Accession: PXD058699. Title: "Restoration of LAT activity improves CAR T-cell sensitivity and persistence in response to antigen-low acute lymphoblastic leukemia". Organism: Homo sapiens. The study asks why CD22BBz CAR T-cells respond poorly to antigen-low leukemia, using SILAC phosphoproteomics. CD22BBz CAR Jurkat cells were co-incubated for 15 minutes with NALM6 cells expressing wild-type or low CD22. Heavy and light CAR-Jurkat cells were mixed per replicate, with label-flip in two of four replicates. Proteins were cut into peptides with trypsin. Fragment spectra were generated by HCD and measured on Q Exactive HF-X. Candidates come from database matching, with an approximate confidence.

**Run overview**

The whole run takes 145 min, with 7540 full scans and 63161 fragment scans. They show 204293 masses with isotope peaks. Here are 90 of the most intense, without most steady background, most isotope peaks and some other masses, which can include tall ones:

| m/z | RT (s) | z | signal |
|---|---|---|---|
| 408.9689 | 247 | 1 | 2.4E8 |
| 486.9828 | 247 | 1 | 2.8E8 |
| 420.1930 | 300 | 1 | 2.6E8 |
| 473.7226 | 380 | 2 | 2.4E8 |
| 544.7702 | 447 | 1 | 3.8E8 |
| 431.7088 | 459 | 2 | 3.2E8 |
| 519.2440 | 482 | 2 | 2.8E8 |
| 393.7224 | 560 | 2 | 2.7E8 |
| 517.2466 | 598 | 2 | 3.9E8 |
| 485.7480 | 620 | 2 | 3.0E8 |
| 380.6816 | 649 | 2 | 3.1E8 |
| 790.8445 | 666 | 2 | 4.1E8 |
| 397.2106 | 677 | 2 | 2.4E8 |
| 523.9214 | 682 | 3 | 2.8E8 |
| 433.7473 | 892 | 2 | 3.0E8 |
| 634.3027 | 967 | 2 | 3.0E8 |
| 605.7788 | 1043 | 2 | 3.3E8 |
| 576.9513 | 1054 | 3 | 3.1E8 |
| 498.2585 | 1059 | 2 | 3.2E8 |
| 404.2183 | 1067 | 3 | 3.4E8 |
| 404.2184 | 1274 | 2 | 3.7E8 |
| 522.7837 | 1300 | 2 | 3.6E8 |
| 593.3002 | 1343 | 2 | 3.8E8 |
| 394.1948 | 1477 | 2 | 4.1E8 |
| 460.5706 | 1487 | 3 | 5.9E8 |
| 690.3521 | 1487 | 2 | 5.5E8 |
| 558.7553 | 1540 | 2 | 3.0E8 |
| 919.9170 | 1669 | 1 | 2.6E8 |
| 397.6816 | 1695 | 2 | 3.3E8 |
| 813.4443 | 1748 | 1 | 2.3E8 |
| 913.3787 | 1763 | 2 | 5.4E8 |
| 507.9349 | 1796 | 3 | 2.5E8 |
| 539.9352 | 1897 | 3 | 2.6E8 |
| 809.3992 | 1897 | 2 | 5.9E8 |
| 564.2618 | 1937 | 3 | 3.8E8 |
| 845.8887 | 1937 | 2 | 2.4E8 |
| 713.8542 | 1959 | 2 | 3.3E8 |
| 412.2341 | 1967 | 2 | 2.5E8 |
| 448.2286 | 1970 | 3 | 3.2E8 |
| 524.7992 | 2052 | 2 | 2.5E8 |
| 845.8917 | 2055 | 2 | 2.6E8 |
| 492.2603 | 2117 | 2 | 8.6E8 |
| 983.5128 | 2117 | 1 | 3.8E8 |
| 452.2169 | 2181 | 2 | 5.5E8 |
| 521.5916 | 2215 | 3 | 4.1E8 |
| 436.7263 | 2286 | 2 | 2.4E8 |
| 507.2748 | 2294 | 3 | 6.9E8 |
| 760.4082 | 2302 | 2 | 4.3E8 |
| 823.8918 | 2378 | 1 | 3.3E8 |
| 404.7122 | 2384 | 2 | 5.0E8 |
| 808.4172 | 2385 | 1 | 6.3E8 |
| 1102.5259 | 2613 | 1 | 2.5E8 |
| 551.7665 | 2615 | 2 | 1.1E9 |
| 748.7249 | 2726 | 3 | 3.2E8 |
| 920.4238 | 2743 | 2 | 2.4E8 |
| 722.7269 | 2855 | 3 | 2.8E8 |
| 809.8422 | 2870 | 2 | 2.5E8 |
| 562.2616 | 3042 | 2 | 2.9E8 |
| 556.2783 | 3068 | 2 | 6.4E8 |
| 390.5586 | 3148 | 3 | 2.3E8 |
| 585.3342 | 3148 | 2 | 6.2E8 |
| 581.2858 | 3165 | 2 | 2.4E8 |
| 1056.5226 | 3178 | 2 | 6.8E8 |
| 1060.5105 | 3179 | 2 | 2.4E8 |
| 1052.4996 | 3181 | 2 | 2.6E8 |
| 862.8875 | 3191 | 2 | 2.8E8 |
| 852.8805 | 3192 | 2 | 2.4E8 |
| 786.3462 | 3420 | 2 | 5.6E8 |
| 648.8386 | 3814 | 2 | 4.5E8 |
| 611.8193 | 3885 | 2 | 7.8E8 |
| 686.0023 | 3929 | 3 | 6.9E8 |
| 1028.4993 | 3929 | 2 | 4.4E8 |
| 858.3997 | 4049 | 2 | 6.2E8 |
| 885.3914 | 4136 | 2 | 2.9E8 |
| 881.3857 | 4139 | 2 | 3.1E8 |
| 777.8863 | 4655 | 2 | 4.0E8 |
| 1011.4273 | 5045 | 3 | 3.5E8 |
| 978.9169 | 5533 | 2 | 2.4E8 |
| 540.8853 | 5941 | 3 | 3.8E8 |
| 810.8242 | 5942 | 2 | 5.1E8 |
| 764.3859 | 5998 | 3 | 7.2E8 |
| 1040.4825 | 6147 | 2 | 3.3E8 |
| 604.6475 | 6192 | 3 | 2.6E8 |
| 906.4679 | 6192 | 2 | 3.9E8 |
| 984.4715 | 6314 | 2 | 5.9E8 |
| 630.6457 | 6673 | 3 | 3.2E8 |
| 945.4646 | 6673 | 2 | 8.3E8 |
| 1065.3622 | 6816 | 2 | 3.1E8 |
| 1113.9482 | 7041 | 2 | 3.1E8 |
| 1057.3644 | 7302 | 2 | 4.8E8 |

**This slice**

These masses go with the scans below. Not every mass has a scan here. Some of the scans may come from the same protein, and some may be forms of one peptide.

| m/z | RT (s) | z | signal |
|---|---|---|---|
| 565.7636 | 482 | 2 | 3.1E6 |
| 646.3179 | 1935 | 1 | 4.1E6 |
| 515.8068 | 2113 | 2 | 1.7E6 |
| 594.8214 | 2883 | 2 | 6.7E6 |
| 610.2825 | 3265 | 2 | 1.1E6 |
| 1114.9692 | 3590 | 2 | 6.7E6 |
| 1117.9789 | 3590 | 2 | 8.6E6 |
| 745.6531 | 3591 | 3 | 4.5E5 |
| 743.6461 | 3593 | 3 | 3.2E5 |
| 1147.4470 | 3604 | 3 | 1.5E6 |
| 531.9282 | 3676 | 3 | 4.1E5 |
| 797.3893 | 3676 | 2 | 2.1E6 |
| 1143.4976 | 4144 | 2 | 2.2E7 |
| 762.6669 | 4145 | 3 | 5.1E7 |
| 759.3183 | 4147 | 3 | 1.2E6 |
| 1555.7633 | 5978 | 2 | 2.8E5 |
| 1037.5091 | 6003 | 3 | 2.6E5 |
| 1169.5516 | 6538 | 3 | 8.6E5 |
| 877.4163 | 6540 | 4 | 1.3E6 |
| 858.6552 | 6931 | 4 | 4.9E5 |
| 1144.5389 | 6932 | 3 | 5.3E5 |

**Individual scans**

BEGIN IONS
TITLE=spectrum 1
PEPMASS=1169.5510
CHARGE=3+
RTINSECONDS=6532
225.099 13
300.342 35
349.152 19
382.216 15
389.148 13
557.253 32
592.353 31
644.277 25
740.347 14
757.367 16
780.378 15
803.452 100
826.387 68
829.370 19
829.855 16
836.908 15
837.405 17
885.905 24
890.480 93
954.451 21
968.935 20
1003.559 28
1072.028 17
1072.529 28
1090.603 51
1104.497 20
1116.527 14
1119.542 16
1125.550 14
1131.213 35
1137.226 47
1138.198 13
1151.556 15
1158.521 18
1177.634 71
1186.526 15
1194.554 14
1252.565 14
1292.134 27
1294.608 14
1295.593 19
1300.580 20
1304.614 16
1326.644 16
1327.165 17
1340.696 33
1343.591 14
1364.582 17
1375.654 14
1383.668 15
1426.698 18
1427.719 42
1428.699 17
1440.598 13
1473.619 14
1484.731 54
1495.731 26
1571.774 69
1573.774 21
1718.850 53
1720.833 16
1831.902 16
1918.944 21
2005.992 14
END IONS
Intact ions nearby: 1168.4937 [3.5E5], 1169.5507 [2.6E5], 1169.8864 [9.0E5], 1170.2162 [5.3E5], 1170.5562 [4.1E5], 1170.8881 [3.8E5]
Putative peptide: NSFAHSLS[Phospho]PTLEHSSLFSGSYSSLSPNPLNSR[Label:13C(6)]
Posterior probability: 98%
Protein: Baculoviral IAP repeat-containing protein 2 (BIRC2, Q13490)
Assignments: 382.216 is y3, 592.353 is y5, 803.452 is y7, 890.480 is y8, 1003.559 is y9, 1090.603 is y10, 1177.634 is y11, 1340.696 is y12, 1427.719 is y13, 1484.731 is y14, 1571.774 is y15, 1718.850 is y16, 1831.902 is y17, 1918.944 is y18, 2005.992 is y19, 1072.028 is y20^2, 1292.134 is y24^2, 1375.654 is y25^2, 349.152 is b3, 557.253 is b5, 644.277 is b6, 757.367 is b7, 1364.582 is b12, 1252.565 is b23^2, 1326.644 is y25-H3PO4^2, 1426.698 is y27-H3PO4^2, 740.347 is b7-NH3, 826.387 is b8-H3PO4, 829.370 is b15-H2O^2, 829.855 is b15-NH3^2, 885.905 is b16-H2O^2, 1116.527 is b21-H3PO4^2, 1300.580 is b24-NH3^2, 1343.591 is b25-H2O^2, 225.099 is int HS, 1072.529 is y20^2 isotope

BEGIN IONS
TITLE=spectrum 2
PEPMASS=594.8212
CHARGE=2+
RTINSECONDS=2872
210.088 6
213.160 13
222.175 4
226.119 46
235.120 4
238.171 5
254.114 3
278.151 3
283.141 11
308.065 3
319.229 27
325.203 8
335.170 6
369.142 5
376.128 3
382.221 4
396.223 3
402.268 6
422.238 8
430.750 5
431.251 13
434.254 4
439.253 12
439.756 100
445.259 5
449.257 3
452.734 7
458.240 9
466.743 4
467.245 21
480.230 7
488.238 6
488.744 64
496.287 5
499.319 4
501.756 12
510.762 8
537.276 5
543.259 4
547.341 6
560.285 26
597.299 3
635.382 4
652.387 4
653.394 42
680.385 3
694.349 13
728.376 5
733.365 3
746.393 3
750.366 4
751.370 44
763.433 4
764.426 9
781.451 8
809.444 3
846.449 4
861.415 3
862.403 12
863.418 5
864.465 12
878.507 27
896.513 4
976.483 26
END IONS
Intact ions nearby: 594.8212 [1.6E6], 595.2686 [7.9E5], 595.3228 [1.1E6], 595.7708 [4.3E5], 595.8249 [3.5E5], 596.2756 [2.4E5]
Putative peptide: VLPQGPPT[Phospho]PAK[Label:2H(4)]
Posterior probability: 99%
Protein: Codanin-1 (CDAN1, Q8IWY9)
Assignments: 222.175 is y2, 319.229 is y3, 597.299 is y5, 694.349 is y6, 751.370 is y7, 976.483 is y9, 488.744 is y9^2, 213.160 is b2, 402.268 is y4-H3PO4, 499.319 is y5-H3PO4, 653.394 is y7-H3PO4, 733.365 is y7-H2O, 781.451 is y8-H3PO4, 861.415 is y8-H2O, 862.403 is y8-NH3, 878.507 is y9-H3PO4, 439.756 is y9-H3PO4^2, 480.230 is y9-NH3^2, 226.119 is int PQ, 283.141 is int PQG, 376.128 is int PPT[Phospho], 396.223 is int LPQG

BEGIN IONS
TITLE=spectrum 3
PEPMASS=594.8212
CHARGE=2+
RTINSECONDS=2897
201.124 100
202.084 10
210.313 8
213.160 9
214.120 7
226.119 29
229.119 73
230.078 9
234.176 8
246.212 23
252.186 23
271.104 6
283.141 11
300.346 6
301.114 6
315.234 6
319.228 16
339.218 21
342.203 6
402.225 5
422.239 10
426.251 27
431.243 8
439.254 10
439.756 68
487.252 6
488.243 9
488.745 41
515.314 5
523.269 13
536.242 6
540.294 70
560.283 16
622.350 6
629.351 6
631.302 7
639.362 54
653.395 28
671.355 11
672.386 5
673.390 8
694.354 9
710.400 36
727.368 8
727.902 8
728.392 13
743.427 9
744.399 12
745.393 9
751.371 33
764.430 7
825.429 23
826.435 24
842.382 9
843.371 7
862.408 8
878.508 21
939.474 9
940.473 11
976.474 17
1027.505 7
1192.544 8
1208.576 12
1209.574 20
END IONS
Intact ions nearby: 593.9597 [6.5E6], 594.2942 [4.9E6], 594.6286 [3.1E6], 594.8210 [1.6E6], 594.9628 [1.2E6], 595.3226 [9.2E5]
Same precursor as scan 2 and at about the same time. Recurring here: scan 2's b2, y3, y6, y7, y9 and y9^2.
Putative peptide: VLPQGPPT[Phospho]PAK[Label:2H(4)]
Posterior probability: 65%
Protein: Codanin-1 (CDAN1, Q8IWY9), if the peptide is right
Assignments: 319.228 is y3, 694.354 is y6, 751.371 is y7, 976.474 is y9, 488.745 is y9^2, 213.160 is b2, 653.395 is y7-H3PO4, 862.408 is y8-NH3, 878.508 is y9-H3PO4, 439.756 is y9-H3PO4^2, 283.141 is int PQG

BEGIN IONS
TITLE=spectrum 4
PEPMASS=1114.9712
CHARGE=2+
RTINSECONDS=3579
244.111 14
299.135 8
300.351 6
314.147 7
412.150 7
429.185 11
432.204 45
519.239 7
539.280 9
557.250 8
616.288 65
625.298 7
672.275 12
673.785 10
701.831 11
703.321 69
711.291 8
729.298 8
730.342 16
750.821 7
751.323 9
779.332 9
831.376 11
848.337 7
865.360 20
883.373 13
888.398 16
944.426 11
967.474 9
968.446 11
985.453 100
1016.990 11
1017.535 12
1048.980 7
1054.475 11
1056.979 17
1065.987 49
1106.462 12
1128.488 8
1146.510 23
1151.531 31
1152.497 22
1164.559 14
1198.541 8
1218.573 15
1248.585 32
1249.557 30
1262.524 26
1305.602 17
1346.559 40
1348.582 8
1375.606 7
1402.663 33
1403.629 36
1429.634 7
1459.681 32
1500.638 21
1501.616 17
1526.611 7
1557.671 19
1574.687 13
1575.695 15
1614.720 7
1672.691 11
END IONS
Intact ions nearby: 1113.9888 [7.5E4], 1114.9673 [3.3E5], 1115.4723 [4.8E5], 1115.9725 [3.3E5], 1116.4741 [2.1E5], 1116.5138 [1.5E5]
Putative peptide: GWGQQDGPGPPS[Phospho]PGQSPSPC[Carbamidomethyl]R
Posterior probability: 99%
Protein: Capping protein, Arp2/3 and myosin-I linker protein 2 (CARMIL2, Q6F5E8)
Assignments: 432.204 is y3, 519.239 is y4, 616.288 is y5, 703.321 is y6, 831.376 is y7, 888.398 is y8, 985.453 is y9, 1346.559 is y12, 673.785 is y12^2, 1500.638 is y14, 750.821 is y14^2, 1557.671 is y15, 779.332 is y15^2, 1672.691 is y16, 244.111 is b2, 429.185 is b4, 557.250 is b5, 672.275 is b6, 729.298 is b7, 883.373 is b9, 1526.611 is b15, 1054.475 is y10-H3PO4, 1151.531 is y11-H3PO4, 1248.585 is y12-H3PO4, 1305.602 is y13-H3PO4, 1402.663 is y14-H3PO4, 701.831 is y14-H3PO4^2, 1459.681 is y15-H3PO4, 730.342 is y15-H3PO4^2, 944.426 is y19-H3PO4^2, 711.291 is b7-H2O, 865.360 is b9-H2O, 1146.510 is b12-H3PO4, 1065.987 is p-H3PO4^2, 1106.462 is p-NH3^2, 314.147 is int GQQ, 751.323 is y14^2 isotope

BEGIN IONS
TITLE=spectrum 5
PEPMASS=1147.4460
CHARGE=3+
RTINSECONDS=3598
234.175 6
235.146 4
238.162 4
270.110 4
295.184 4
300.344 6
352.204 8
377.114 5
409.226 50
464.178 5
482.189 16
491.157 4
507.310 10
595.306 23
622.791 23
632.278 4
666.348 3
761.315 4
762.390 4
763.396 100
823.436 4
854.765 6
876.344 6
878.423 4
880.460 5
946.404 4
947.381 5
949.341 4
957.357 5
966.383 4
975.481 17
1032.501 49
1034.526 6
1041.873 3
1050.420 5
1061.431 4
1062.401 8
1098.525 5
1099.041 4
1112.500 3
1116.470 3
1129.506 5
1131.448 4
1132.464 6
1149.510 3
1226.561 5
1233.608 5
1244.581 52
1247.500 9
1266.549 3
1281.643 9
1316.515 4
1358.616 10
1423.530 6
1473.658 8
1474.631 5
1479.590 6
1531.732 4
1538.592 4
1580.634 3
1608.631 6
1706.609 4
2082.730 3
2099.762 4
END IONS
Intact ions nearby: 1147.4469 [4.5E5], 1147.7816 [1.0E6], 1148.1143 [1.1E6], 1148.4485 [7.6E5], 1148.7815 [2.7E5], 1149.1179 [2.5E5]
Putative peptide: GQPGPNHEEDADS[Phospho]YENM[Oxidation]DNPDGPDPAWGGGGR[Label:13C(6)]
Posterior probability: 99%
Protein: Isoform 2 of B-lymphocyte antigen CD19 (CD19, P15391-2) (or a close relative)
Assignments: 238.162 is y2, 295.184 is y3, 352.204 is y4, 409.226 is y5, 595.306 is y6, 666.348 is y7, 763.396 is y8, 878.423 is y9, 975.481 is y10, 1032.501 is y11, 1244.581 is y13, 622.791 is y13^2, 1358.616 is y14, 1473.658 is y15, 946.404 is b9, 1061.431 is b10, 1132.464 is b11, 1247.500 is b12, 1706.609 is b15, 2082.730 is b18, 1041.873 is b18^2, 1423.530 is b26^2, 1129.506 is y12-H2O, 1226.561 is y13-H2O, 1316.515 is b13-H3PO4, 1479.590 is b14-H3PO4, 1608.631 is b15-H3PO4, 270.110 is int PDG, 377.114 is int NM[Oxidation]D, 482.189 is int PDGPD, 491.157 is int NM[Oxidation]DN, 632.278 is int PGPNHE

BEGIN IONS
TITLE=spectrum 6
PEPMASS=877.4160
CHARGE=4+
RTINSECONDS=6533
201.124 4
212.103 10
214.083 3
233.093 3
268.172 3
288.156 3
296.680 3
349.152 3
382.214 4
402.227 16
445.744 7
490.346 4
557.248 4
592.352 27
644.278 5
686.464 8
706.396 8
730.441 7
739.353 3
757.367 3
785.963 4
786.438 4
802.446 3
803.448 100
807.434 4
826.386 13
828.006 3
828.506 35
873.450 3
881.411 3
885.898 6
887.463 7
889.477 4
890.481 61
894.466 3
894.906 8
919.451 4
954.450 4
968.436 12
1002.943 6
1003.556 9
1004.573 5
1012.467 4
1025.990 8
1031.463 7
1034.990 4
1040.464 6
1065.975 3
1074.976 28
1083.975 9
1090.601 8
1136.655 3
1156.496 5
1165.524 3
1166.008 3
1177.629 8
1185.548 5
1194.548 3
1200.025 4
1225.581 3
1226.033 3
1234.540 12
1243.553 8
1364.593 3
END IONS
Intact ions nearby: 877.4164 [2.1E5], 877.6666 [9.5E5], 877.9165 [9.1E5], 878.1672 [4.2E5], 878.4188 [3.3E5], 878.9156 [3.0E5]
The same neutral mass as scan 1, in a different charge state and at about the same time. Recurring here: scan 1's b12, y3, y5, y7, y8, y9, y10 and y11.
Putative peptide: NSFAHSLS[Phospho]PTLEHSSLFSGSYSSLSPNPLNSR[Label:13C(6)]
Posterior probability: 90%
Protein: Baculoviral IAP repeat-containing protein 2 (BIRC2, Q13490)
Assignments: 268.172 is y2, 382.214 is y3, 592.352 is y5, 296.680 is y5^2, 706.396 is y6, 803.448 is y7, 402.227 is y7^2, 890.481 is y8, 445.744 is y8^2, 1003.556 is y9, 1090.601 is y10, 1177.629 is y11, 349.152 is b3, 557.248 is b5, 644.278 is b6, 757.367 is b7, 1364.593 is b12, 894.906 is b16^2, 968.436 is b17^2, 1040.464 is b19^2, 1083.975 is b20^2, 1165.524 is b21^2, 873.450 is y8-NH3, 739.353 is b7-H2O, 826.386 is b8-H3PO4, 885.898 is b16-H2O^2, 919.451 is b17-H3PO4^2, 1002.943 is b18-H2O^2, 1031.463 is b19-H2O^2, 1034.990 is b20-H3PO4^2, 1074.976 is b20-H2O^2, 1200.025 is b22-H2O^2, 201.124 is int SL, 212.103 is int PN, 288.156 is int SSL

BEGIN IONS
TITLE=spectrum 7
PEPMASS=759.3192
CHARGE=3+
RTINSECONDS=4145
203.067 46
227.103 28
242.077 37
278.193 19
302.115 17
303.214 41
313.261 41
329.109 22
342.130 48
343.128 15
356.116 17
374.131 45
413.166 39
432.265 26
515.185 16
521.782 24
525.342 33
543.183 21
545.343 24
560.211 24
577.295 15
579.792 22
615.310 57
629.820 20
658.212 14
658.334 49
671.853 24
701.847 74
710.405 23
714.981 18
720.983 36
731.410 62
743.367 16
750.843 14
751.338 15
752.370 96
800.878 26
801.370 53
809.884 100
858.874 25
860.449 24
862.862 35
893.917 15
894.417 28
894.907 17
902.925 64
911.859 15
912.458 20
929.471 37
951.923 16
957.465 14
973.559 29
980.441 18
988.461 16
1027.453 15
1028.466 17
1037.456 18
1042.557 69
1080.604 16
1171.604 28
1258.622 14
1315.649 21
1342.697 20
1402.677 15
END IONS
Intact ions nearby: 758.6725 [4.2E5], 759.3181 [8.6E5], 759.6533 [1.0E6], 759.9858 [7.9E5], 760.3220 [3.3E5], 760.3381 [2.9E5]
Putative peptide: DSGNWDTSGSELS[Phospho]EGELEKR
Posterior probability: 99%
Protein: Pre-mRNA-processing factor 40 homolog A (PRPF40A, O75400)
Assignments: 303.214 is y2, 432.265 is y3, 545.343 is y4, 731.410 is y6, 860.449 is y7, 1027.453 is y8, 750.843 is y13^2, 801.370 is y14^2, 858.874 is y15^2, 951.923 is y16^2, 1037.456 is y18^2, 203.067 is b2, 374.131 is b4, 560.211 is b5, 929.471 is y8-H3PO4, 1042.557 is y9-H3PO4, 521.782 is y9-H3PO4^2, 1171.604 is y10-H3PO4, 1258.622 is y11-H3PO4, 629.820 is y11-H3PO4^2, 1315.649 is y12-H3PO4, 658.334 is y12-H3PO4^2, 1402.677 is y13-H3PO4, 701.847 is y13-H3PO4^2, 752.370 is y14-H3PO4^2, 809.884 is y15-H3PO4^2, 902.925 is y16-H3PO4^2, 988.461 is y18-H3PO4^2, 242.077 is b3-H2O, 356.116 is b4-H2O, 543.183 is b5-NH3, 658.212 is b6-NH3, 302.115 is int WD, 751.338 is y13^2 isotope

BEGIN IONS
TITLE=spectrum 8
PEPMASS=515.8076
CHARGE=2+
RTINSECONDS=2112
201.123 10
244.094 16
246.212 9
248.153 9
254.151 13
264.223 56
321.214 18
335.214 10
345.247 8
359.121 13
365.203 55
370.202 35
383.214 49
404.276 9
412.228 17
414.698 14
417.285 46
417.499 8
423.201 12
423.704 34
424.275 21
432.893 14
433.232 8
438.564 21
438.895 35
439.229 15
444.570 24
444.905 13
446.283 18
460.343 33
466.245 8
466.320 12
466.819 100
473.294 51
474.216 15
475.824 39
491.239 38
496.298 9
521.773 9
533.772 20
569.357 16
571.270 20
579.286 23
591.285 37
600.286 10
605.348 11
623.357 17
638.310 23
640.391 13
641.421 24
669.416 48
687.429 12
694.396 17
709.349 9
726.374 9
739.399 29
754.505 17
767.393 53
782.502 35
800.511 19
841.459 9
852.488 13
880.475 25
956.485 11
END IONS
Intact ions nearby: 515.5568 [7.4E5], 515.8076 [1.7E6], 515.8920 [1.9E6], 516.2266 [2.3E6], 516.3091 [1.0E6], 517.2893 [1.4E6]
Putative peptide: LQR[Label:13C(6)]S[Phospho]PVLK[Label:2H(4)]
Posterior probability: 98%
Protein: Capping protein, Arp2/3 and myosin-I linker protein 2 (CARMIL2, Q6F5E8)
Assignments: 264.223 is y2, 460.343 is y4, 404.276 is b3, 571.270 is b4, 767.393 is b6, 880.475 is b7, 246.212 is y2-H2O, 473.294 is b4-H3PO4, 669.416 is b6-H3PO4, 335.214 is b6-H3PO4^2, 782.502 is b7-H3PO4, 739.399 is a6, 466.819 is p-H3PO4^2

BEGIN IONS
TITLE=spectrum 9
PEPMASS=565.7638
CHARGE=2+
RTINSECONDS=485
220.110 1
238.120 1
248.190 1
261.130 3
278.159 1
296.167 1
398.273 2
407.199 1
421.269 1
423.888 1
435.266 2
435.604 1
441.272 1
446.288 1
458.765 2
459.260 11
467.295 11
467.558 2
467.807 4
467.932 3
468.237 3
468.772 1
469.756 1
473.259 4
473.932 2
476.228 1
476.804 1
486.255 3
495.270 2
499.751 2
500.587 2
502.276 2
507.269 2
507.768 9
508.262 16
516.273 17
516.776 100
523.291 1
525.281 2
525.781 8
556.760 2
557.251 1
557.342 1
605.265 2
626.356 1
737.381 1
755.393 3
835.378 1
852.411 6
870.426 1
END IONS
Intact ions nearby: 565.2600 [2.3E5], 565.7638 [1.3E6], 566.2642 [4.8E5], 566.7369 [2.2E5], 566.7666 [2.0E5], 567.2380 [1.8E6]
Putative peptide: DR[Label:13C(6)]ES[Phospho]EK[Label:2H(4)]DR[Label:13C(6)]
Posterior probability: 99%
Protein: Pre-mRNA-processing factor 40 homolog A (PRPF40A, O75400)
Assignments: 296.167 is y2, 278.159 is b2, 407.199 is b3, 626.356 is y5-H3PO4, 755.393 is y6-H3PO4, 459.260 is y7-H3PO4^2, 261.130 is b2-NH3, 476.228 is b4-H3PO4, 605.265 is b5-H3PO4, 737.381 is b6-H3PO4, 852.411 is b7-H3PO4, 516.776 is p-H3PO4^2, 556.760 is p-H2O^2, 557.251 is p-NH3^2

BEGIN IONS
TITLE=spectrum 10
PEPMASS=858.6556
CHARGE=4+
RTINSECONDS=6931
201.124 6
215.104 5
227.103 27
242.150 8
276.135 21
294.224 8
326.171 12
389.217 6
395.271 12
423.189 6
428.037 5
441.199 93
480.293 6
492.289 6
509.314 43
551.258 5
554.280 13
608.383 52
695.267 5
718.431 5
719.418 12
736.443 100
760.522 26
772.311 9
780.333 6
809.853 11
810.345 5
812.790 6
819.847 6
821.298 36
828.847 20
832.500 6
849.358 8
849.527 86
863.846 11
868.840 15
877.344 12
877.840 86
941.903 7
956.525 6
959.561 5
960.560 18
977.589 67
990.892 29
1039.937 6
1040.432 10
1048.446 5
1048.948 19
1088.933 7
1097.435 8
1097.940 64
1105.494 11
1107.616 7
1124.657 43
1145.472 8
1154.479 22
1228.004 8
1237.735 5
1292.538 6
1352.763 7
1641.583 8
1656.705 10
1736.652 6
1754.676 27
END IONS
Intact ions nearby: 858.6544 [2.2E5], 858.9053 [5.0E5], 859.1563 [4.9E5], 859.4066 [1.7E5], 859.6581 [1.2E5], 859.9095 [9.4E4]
Putative peptide: K[Label:2H(4)]TSDDGGDS[Phospho]PEHDTDIPEVDLFQLQVNTLR[Label:13C(6)]
Posterior probability: 98%
Protein: Histone deacetylase complex subunit SAP30L (SAP30L, Q9HAJ7)
Assignments: 294.224 is y2, 395.271 is y3, 509.314 is y4, 608.383 is y5, 736.443 is y6, 849.527 is y7, 977.589 is y8, 1124.657 is y9, 1237.735 is y10, 1352.763 is y11, 551.258 is b5, 276.135 is b5^2, 780.333 is b8, 1641.583 is b15, 821.298 is b15^2, 1754.676 is b16, 877.840 is b16^2, 990.892 is b18^2, 1040.432 is b19^2, 1097.940 is b20^2, 1154.479 is b21^2, 1228.004 is b22^2, 492.289 is y4-NH3, 718.431 is y6-H2O, 719.418 is y6-NH3, 832.500 is y7-NH3, 960.560 is y8-NH3, 480.293 is y8-H2O^2, 849.358 is b9-H3PO4, 772.311 is b15-H3PO4^2, 812.790 is b15-NH3^2, 1656.705 is b16-H3PO4, 1736.652 is b16-H2O, 828.847 is b16-H3PO4^2, 868.840 is b16-H2O^2, 941.903 is b18-H3PO4^2, 1048.948 is b20-H3PO4^2, 1088.933 is b20-H2O^2, 1105.494 is b21-H3PO4^2, 1145.472 is b21-H2O^2, 215.104 is int VD, 227.103 is int PE, 242.150 is int QL, 326.171 is int DIP, 389.217 is int LFQ, 441.199 is int PEVD, 554.280 is int PEVDL, 695.267 is int PEHDTD

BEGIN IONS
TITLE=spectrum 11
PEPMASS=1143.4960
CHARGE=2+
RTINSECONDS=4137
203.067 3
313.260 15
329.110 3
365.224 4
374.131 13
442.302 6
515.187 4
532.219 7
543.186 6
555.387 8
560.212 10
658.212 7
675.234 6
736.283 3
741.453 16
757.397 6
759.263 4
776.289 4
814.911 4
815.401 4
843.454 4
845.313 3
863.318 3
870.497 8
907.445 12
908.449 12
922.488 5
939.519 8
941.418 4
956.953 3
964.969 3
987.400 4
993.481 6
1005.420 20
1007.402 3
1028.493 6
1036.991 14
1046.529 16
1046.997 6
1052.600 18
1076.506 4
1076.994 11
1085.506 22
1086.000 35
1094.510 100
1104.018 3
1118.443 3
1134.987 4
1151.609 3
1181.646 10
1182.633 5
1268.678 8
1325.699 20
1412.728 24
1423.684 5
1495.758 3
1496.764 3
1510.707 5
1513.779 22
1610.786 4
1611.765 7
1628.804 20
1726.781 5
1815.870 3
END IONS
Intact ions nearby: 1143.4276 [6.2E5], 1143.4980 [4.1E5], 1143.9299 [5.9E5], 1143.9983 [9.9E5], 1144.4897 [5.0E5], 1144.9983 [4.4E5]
Relative to scan 7, the neutral mass is about 10.04 Da heavier. The peaks in common include that scan's b2, b4 and b5. Shifted by that mass: scan 7's y2 to 313.260, y3 to 442.302, y4 to 555.387, y6 to 741.453, y7 to 870.497.
Putative peptide: DSGNWDTSGSELS[Phospho]EGELEK[Label:2H(4)]R[Label:13C(6)]
Posterior probability: 99%
Protein: Pre-mRNA-processing factor 40 homolog A (PRPF40A, O75400)
Assignments: 313.260 is y2, 442.302 is y3, 555.387 is y4, 741.453 is y6, 870.497 is y7, 1423.684 is y12, 1510.707 is y13, 1611.765 is y14, 1726.781 is y15, 203.067 is b2, 374.131 is b4, 560.212 is b5, 675.234 is b6, 776.289 is b7, 863.318 is b8, 939.519 is y8-H3PO4, 1052.600 is y9-H3PO4, 1181.646 is y10-H3PO4, 1268.678 is y11-H3PO4, 1325.699 is y12-H3PO4, 1412.728 is y13-H3PO4, 1513.779 is y14-H3PO4, 757.397 is y14-H3PO4^2, 1628.804 is y15-H3PO4, 814.911 is y15-H3PO4^2, 964.969 is y17-H3PO4^2, 993.481 is y18-H3PO4^2, 1036.991 is y19-H3PO4^2, 543.186 is b5-NH3, 658.212 is b6-NH3, 759.263 is b7-NH3, 845.313 is b8-H2O, 532.219 is a5, 1094.510 is p-H3PO4^2, 1134.987 is p-NH3^2

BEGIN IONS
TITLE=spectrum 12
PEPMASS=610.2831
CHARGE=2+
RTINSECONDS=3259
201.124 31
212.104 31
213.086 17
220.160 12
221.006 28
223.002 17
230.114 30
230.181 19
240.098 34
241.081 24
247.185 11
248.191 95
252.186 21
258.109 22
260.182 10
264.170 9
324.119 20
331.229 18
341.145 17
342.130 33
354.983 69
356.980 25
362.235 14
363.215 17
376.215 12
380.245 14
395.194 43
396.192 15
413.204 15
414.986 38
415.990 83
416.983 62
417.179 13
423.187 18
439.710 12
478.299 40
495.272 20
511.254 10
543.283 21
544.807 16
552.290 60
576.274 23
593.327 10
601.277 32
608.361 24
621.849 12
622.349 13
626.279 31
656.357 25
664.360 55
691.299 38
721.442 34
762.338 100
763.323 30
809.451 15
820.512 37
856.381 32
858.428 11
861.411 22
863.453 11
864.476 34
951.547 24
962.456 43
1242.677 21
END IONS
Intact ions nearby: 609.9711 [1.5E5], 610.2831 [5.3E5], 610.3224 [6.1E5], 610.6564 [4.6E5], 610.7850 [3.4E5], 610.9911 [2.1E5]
Putative peptide: QETVADFT[Phospho]PK[Label:2H(4)]
Posterior probability: 99%
Protein: Pre-mRNA-processing factor 40 homolog A (PRPF40A, O75400)
Assignments: 248.191 is y2, 576.274 is y4, 691.299 is y5, 762.338 is y6, 861.411 is y7, 962.456 is y8, 258.109 is b2, 230.181 is y2-H2O, 331.229 is y3-H3PO4, 478.299 is y4-H3PO4, 593.327 is y5-H3PO4, 664.360 is y6-H3PO4, 864.476 is y8-H3PO4, 240.098 is b2-H2O, 241.081 is b2-NH3, 341.145 is b3-H2O, 342.130 is b3-NH3, 511.254 is b5-H2O, 626.279 is b6-H2O, 230.114 is a2, 601.277 is p-H2O^2

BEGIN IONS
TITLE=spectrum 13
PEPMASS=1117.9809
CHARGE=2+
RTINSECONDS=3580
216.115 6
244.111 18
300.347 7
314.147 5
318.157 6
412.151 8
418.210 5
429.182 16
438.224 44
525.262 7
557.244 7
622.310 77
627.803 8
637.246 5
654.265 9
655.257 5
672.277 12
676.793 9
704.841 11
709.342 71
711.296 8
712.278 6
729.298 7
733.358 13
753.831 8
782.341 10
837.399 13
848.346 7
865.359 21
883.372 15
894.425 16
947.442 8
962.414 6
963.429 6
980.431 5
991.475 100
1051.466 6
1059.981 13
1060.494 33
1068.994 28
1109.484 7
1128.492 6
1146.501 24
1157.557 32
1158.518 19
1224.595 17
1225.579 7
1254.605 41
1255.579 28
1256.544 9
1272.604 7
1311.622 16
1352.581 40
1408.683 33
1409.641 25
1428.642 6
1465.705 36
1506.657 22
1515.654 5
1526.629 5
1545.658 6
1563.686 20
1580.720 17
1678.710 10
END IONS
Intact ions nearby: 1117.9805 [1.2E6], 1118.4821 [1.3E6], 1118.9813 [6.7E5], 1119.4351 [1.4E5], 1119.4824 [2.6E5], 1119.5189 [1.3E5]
Relative to scan 4, the neutral mass is about 6.02 Da heavier. The peaks in common include scan 4's b2, b5, b6, b7 and b9. Shifted by that mass: scan 4's y3 to 438.224, y4 to 525.262, y5 to 622.310, y6 to 709.342, y7 to 837.399.
Putative peptide: GWGQQDGPGPPS[Phospho]PGQSPSPC[Carbamidomethyl]R[Label:13C(6)]
Posterior probability: 99%
Protein: Capping protein, Arp2/3 and myosin-I linker protein 2 (CARMIL2, Q6F5E8)
Assignments: 438.224 is y3, 525.262 is y4, 622.310 is y5, 709.342 is y6, 837.399 is y7, 894.425 is y8, 991.475 is y9, 1352.581 is y12, 676.793 is y12^2, 1506.657 is y14, 753.831 is y14^2, 1563.686 is y15, 782.341 is y15^2, 1678.710 is y16, 244.111 is b2, 557.244 is b5, 672.277 is b6, 729.298 is b7, 883.372 is b9, 980.431 is b10, 1060.494 is y10-H3PO4, 1157.557 is y11-H3PO4, 1254.605 is y12-H3PO4, 627.803 is y12-H3PO4^2, 1311.622 is y13-H3PO4, 1408.683 is y14-H3PO4, 704.841 is y14-H3PO4^2, 1465.705 is y15-H3PO4, 1545.658 is y15-H2O, 733.358 is y15-H3PO4^2, 1580.720 is y16-H3PO4, 947.442 is y19-H3PO4^2, 654.265 is b6-H2O, 655.257 is b6-NH3, 712.278 is b7-NH3, 865.359 is b9-H2O, 962.414 is b10-H2O, 1146.501 is b12-H3PO4, 1428.642 is b15-H3PO4, 1515.654 is b16-H3PO4, 216.115 is a2, 1068.994 is p-H3PO4^2, 314.147 is int GQQ

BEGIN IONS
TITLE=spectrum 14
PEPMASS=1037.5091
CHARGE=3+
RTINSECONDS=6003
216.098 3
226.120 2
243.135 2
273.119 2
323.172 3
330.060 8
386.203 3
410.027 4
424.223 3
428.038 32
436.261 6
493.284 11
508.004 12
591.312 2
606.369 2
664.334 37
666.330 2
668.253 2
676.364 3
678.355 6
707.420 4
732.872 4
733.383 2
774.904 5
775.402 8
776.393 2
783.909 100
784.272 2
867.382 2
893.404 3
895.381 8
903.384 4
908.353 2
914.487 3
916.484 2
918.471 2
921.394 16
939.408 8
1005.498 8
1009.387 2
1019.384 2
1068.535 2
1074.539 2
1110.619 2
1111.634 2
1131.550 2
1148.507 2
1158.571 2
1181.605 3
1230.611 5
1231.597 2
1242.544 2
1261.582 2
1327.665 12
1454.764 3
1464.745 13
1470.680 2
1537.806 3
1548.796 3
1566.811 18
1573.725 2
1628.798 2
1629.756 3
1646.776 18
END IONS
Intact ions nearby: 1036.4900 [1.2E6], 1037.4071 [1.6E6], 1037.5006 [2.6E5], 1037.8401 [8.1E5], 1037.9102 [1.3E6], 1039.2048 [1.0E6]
Putative peptide: LEAPPS[Phospho]PSLGSGLGTEPLPPQPTEPSSPER[Label:13C(6)]
Posterior probability: 40%
Other candidates: LEAPPSPS[Phospho]LGSGLGTEPLPPQPTEPSSPER[Label:13C(6)] 10%; LEAPPSPSLGS[Phospho]GLGTEPLPPQPTEPSSPER[Label:13C(6)] 5%
These differ only in where the modification sits.
Protein: Capping protein, Arp2/3 and myosin-I linker protein 2 (CARMIL2, Q6F5E8), if the peptide is right
Assignments for the leading candidate: 678.355 is y6, 1005.498 is y9, 1230.611 is y11, 1327.665 is y12, 664.334 is y12^2, 1537.806 is y14, 243.135 is b2, 1573.725 is b16

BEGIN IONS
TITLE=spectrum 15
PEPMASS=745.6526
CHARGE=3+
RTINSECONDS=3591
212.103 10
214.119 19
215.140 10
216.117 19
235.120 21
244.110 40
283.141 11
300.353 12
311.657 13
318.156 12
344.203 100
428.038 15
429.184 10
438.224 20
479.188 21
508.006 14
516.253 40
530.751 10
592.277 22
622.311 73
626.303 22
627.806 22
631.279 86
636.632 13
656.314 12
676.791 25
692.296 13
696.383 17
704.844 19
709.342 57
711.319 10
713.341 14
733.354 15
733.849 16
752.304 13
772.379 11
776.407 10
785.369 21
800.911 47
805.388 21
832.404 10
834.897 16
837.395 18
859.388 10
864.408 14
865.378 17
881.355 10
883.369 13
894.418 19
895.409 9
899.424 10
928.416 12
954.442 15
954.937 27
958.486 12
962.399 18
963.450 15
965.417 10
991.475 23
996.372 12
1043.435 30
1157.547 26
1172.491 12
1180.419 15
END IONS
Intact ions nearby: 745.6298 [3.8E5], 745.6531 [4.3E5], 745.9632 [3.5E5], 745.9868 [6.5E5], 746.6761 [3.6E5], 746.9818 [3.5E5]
Same neutral mass as scan 13, in a different charge state and at about the same time. The peaks in common include that scan's b9, y3, y5, y6, y7, y8, y9 and y12^2.
Putative peptide: GWGQQDGPGPPS[Phospho]PGQSPSPC[Carbamidomethyl]R[Label:13C(6)]
Posterior probability: 99%
Protein: Capping protein, Arp2/3 and myosin-I linker protein 2 (CARMIL2, Q6F5E8)
Assignments: 438.224 is y3, 622.311 is y5, 311.657 is y5^2, 709.342 is y6, 837.395 is y7, 894.418 is y8, 991.475 is y9, 676.791 is y12^2, 244.110 is b2, 429.184 is b4, 883.369 is b9, 530.751 is y10-H3PO4^2, 1157.547 is y11-H3PO4, 627.806 is y12-H3PO4^2, 656.314 is y13-H3PO4^2, 704.844 is y14-H3PO4^2, 733.354 is y15-H3PO4^2, 962.399 is b10-H2O, 216.117 is a2, 212.103 is int GPG, 283.141 is int PGQ, 733.849 is y15-H3PO4^2 isotope

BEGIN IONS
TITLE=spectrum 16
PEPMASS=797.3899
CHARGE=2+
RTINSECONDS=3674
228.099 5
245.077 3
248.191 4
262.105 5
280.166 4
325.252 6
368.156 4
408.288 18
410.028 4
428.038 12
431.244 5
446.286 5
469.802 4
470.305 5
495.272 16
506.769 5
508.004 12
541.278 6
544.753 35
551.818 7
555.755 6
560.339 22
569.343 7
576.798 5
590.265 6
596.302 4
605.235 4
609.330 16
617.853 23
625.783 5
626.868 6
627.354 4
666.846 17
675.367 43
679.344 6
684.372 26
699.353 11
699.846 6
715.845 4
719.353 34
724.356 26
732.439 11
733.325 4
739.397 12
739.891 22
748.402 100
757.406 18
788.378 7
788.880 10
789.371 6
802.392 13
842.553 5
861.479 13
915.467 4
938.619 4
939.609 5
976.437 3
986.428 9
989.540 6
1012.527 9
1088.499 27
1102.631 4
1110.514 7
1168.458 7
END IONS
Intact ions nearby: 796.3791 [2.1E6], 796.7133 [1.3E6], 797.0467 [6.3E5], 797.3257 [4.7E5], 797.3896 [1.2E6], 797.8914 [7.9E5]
Putative peptide: R[Label:13C(6)]R[Label:13C(6)]T[Phospho]LLEQLDDDQ
Posterior probability: 99%
Protein: Pre-mRNA-processing factor 40 homolog A (PRPF40A, O75400)
Assignments: 262.105 is y2, 605.235 is y5, 1088.499 is y9, 325.252 is b2, 732.439 is b5, 861.479 is b6, 431.244 is b6^2, 989.540 is b7, 495.272 is b7^2, 1102.631 is b8, 551.818 is b8^2, 609.330 is b9^2, 666.846 is b10^2, 724.356 is b11^2, 245.077 is y2-NH3, 408.288 is b3-H3PO4, 446.286 is b7-H3PO4^2, 560.339 is b9-H3PO4^2, 617.853 is b10-H3PO4^2, 675.367 is b11-H3PO4^2, 715.845 is b11-NH3^2, 748.402 is p-H3PO4^2, 788.378 is p-H2O^2, 788.880 is p-NH3^2

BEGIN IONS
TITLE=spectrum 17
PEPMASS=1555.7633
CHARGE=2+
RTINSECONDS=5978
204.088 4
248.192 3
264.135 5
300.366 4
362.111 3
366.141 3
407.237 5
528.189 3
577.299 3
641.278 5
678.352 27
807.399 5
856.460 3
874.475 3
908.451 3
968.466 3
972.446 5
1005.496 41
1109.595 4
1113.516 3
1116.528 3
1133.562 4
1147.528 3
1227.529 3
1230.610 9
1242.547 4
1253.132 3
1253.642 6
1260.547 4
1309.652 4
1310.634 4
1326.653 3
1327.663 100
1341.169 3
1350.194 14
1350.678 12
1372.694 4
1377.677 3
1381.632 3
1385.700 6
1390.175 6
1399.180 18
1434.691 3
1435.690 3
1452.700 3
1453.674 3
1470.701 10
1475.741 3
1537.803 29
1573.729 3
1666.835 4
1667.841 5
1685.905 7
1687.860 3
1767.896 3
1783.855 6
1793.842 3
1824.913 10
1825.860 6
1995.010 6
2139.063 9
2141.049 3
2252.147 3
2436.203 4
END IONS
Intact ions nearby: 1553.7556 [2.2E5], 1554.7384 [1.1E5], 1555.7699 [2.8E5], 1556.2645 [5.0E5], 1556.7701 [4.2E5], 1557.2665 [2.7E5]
Putative peptide: LEAPPS[Phospho]PSLGSGLGTEPLPPQPTEPSSPER[Label:13C(6)]
Posterior probability: 85%
Other candidates: LEAPPSPS[Phospho]LGSGLGTEPLPPQPTEPSSPER[Label:13C(6)] 10%
These differ only in where the modification sits.
Protein: Capping protein, Arp2/3 and myosin-I linker protein 2 (CARMIL2, Q6F5E8)
Assignments for the leading candidate: 407.237 is y3, 678.352 is y6, 807.399 is y7, 908.451 is y8, 1005.496 is y9, 1133.562 is y10, 1230.610 is y11, 1327.663 is y12, 1537.803 is y14, 1666.835 is y15, 1767.896 is y16, 1824.913 is y17, 1995.010 is y19, 2139.063 is y21, 2252.147 is y22, 2436.203 is y24, 1399.180 is y27^2, 1434.691 is y28^2, 972.446 is b9, 1573.729 is b16, 1783.855 is b18, 1116.528 is y10-NH3, 1309.652 is y12-H2O, 1310.634 is y12-NH3, 1253.132 is y25-H3PO4^2, 1350.194 is y27-H3PO4^2, 1390.175 is y27-H2O^2, 1385.700 is y28-H3PO4^2, 577.299 is b6-H3PO4, 874.475 is b9-H3PO4, 1475.741 is b16-H3PO4, 1685.905 is b18-H3PO4, 362.111 is int PPS[Phospho], 1253.642 is y25-H3PO4^2 isotope, 1667.841 is y15 isotope

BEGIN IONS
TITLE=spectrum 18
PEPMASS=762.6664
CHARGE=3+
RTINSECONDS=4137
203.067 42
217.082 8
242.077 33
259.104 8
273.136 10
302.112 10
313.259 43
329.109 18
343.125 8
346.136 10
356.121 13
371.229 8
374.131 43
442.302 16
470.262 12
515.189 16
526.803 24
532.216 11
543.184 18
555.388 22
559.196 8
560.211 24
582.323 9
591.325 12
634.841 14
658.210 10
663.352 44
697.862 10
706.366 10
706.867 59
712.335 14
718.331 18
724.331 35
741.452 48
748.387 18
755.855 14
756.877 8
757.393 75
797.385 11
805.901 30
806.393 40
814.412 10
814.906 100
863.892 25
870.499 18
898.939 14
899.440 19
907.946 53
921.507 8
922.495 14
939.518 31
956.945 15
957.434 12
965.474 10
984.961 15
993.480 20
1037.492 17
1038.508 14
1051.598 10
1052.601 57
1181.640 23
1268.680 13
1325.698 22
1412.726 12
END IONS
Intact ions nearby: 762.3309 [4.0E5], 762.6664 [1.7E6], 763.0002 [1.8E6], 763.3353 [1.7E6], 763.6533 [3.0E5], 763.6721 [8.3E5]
The same neutral mass as scan 11, at another charge and at about the same time. The peaks in common include that scan's b2, b4, b5, y2, y3, y4, y6 and y7.
Putative peptide: DSGNWDTSGSELS[Phospho]EGELEK[Label:2H(4)]R[Label:13C(6)]
Posterior probability: 99%
Protein: Pre-mRNA-processing factor 40 homolog A (PRPF40A, O75400)
Assignments: 313.259 is y2, 442.302 is y3, 555.388 is y4, 741.452 is y6, 371.229 is y6^2, 870.499 is y7, 1037.492 is y8, 712.335 is y12^2, 755.855 is y13^2, 863.892 is y15^2, 203.067 is b2, 374.131 is b4, 560.211 is b5, 939.518 is y8-H3PO4, 470.262 is y8-H3PO4^2, 1052.601 is y9-H3PO4, 526.803 is y9-H3PO4^2, 1181.640 is y10-H3PO4, 591.325 is y10-H3PO4^2, 1268.680 is y11-H3PO4, 634.841 is y11-H3PO4^2, 1325.698 is y12-H3PO4, 663.352 is y12-H3PO4^2, 1412.726 is y13-H3PO4, 706.867 is y13-H3PO4^2, 757.393 is y14-H3PO4^2, 814.906 is y15-H3PO4^2, 907.946 is y16-H3PO4^2, 993.480 is y18-H3PO4^2, 242.077 is b3-H2O, 356.121 is b4-H2O, 543.184 is b5-NH3, 658.210 is b6-NH3, 346.136 is a4, 532.216 is a5, 217.082 is int DT, 259.104 is int SGN, 302.112 is int WD

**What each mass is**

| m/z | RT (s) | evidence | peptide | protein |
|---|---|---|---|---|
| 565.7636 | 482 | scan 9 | DR[Label:13C(6)]ES[Phospho]EK[Label:2H(4)]DR[Label:13C(6)] | PRPF40A |
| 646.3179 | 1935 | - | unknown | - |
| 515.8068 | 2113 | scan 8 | LQR[Label:13C(6)]S[Phospho]PVLK[Label:2H(4)] | CARMIL2 |
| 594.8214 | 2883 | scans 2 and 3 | VLPQGPPT[Phospho]PAK[Label:2H(4)] | CDAN1 |
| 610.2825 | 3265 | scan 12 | QETVADFT[Phospho]PK[Label:2H(4)] | PRPF40A |
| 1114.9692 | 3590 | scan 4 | GWGQQDGPGPPS[Phospho]PGQSPSPC[Carbamidomethyl]R | CARMIL2 |
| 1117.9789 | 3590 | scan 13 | GWGQQDGPGPPS[Phospho]PGQSPSPC[Carbamidomethyl]R[Label:13C(6)] | CARMIL2 |
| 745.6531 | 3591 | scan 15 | GWGQQDGPGPPS[Phospho]PGQSPSPC[Carbamidomethyl]R[Label:13C(6)] | CARMIL2 |
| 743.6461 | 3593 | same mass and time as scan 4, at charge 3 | GWGQQDGPGPPS[Phospho]PGQSPSPC[Carbamidomethyl]R | CARMIL2 |
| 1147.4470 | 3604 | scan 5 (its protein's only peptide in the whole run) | GQPGPNHEEDADS[Phospho]YENM[Oxidation]DNPDGPDPAWGGGGR[Label:13C(6)] | CD19 (or a close relative) (rests on one peptide) |
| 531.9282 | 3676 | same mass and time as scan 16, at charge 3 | R[Label:13C(6)]R[Label:13C(6)]T[Phospho]LLEQLDDDQ | PRPF40A |
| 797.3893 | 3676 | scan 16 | R[Label:13C(6)]R[Label:13C(6)]T[Phospho]LLEQLDDDQ | PRPF40A |
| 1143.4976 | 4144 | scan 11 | DSGNWDTSGSELS[Phospho]EGELEK[Label:2H(4)]R[Label:13C(6)] | PRPF40A |
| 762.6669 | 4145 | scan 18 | DSGNWDTSGSELS[Phospho]EGELEK[Label:2H(4)]R[Label:13C(6)] | PRPF40A |
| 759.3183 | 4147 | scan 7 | DSGNWDTSGSELS[Phospho]EGELEKR | PRPF40A |
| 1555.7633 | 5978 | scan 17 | LEAPPS[Phospho]PSLGSGLGTEPLPPQPTEPSSPER[Label:13C(6)] (site uncertain) | CARMIL2 |
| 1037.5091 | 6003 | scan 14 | LEAPPS[Phospho]PSLGSGLGTEPLPPQPTEPSSPER[Label:13C(6)] (only a guess) | CARMIL2, if the peptide is right |
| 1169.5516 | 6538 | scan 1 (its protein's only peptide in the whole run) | NSFAHSLS[Phospho]PTLEHSSLFSGSYSSLSPNPLNSR[Label:13C(6)] | BIRC2 (rests on one peptide) |
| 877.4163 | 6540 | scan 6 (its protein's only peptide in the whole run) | NSFAHSLS[Phospho]PTLEHSSLFSGSYSSLSPNPLNSR[Label:13C(6)] | BIRC2 (rests on one peptide) |
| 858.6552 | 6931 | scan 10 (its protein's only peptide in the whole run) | K[Label:2H(4)]TSDDGGDS[Phospho]PEHDTDIPEVDLFQLQVNTLR[Label:13C(6)] | SAP30L (rests on one peptide) |
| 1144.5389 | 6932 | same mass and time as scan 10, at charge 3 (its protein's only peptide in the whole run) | K[Label:2H(4)]TSDDGGDS[Phospho]PEHDTDIPEVDLFQLQVNTLR[Label:13C(6)] | SAP30L (rests on one peptide) |

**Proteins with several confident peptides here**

- Scans 4, 8, 13, 15 and 17: 3 peptides of Capping protein, Arp2/3 and myosin-I linker protein 2 (CARMIL2, Q6F5E8). These scans cover residues 1304-1324, 1378-1385 and 1390-1419 of its 1435 residues. Scan 14 may belong here too.
- Scans 7, 9, 11, 12, 16 and 18: 4 peptides of Pre-mRNA-processing factor 40 homolog A (PRPF40A, O75400). These scans cover residues 366-375, 900-907 and 926-957 of its 957 residues.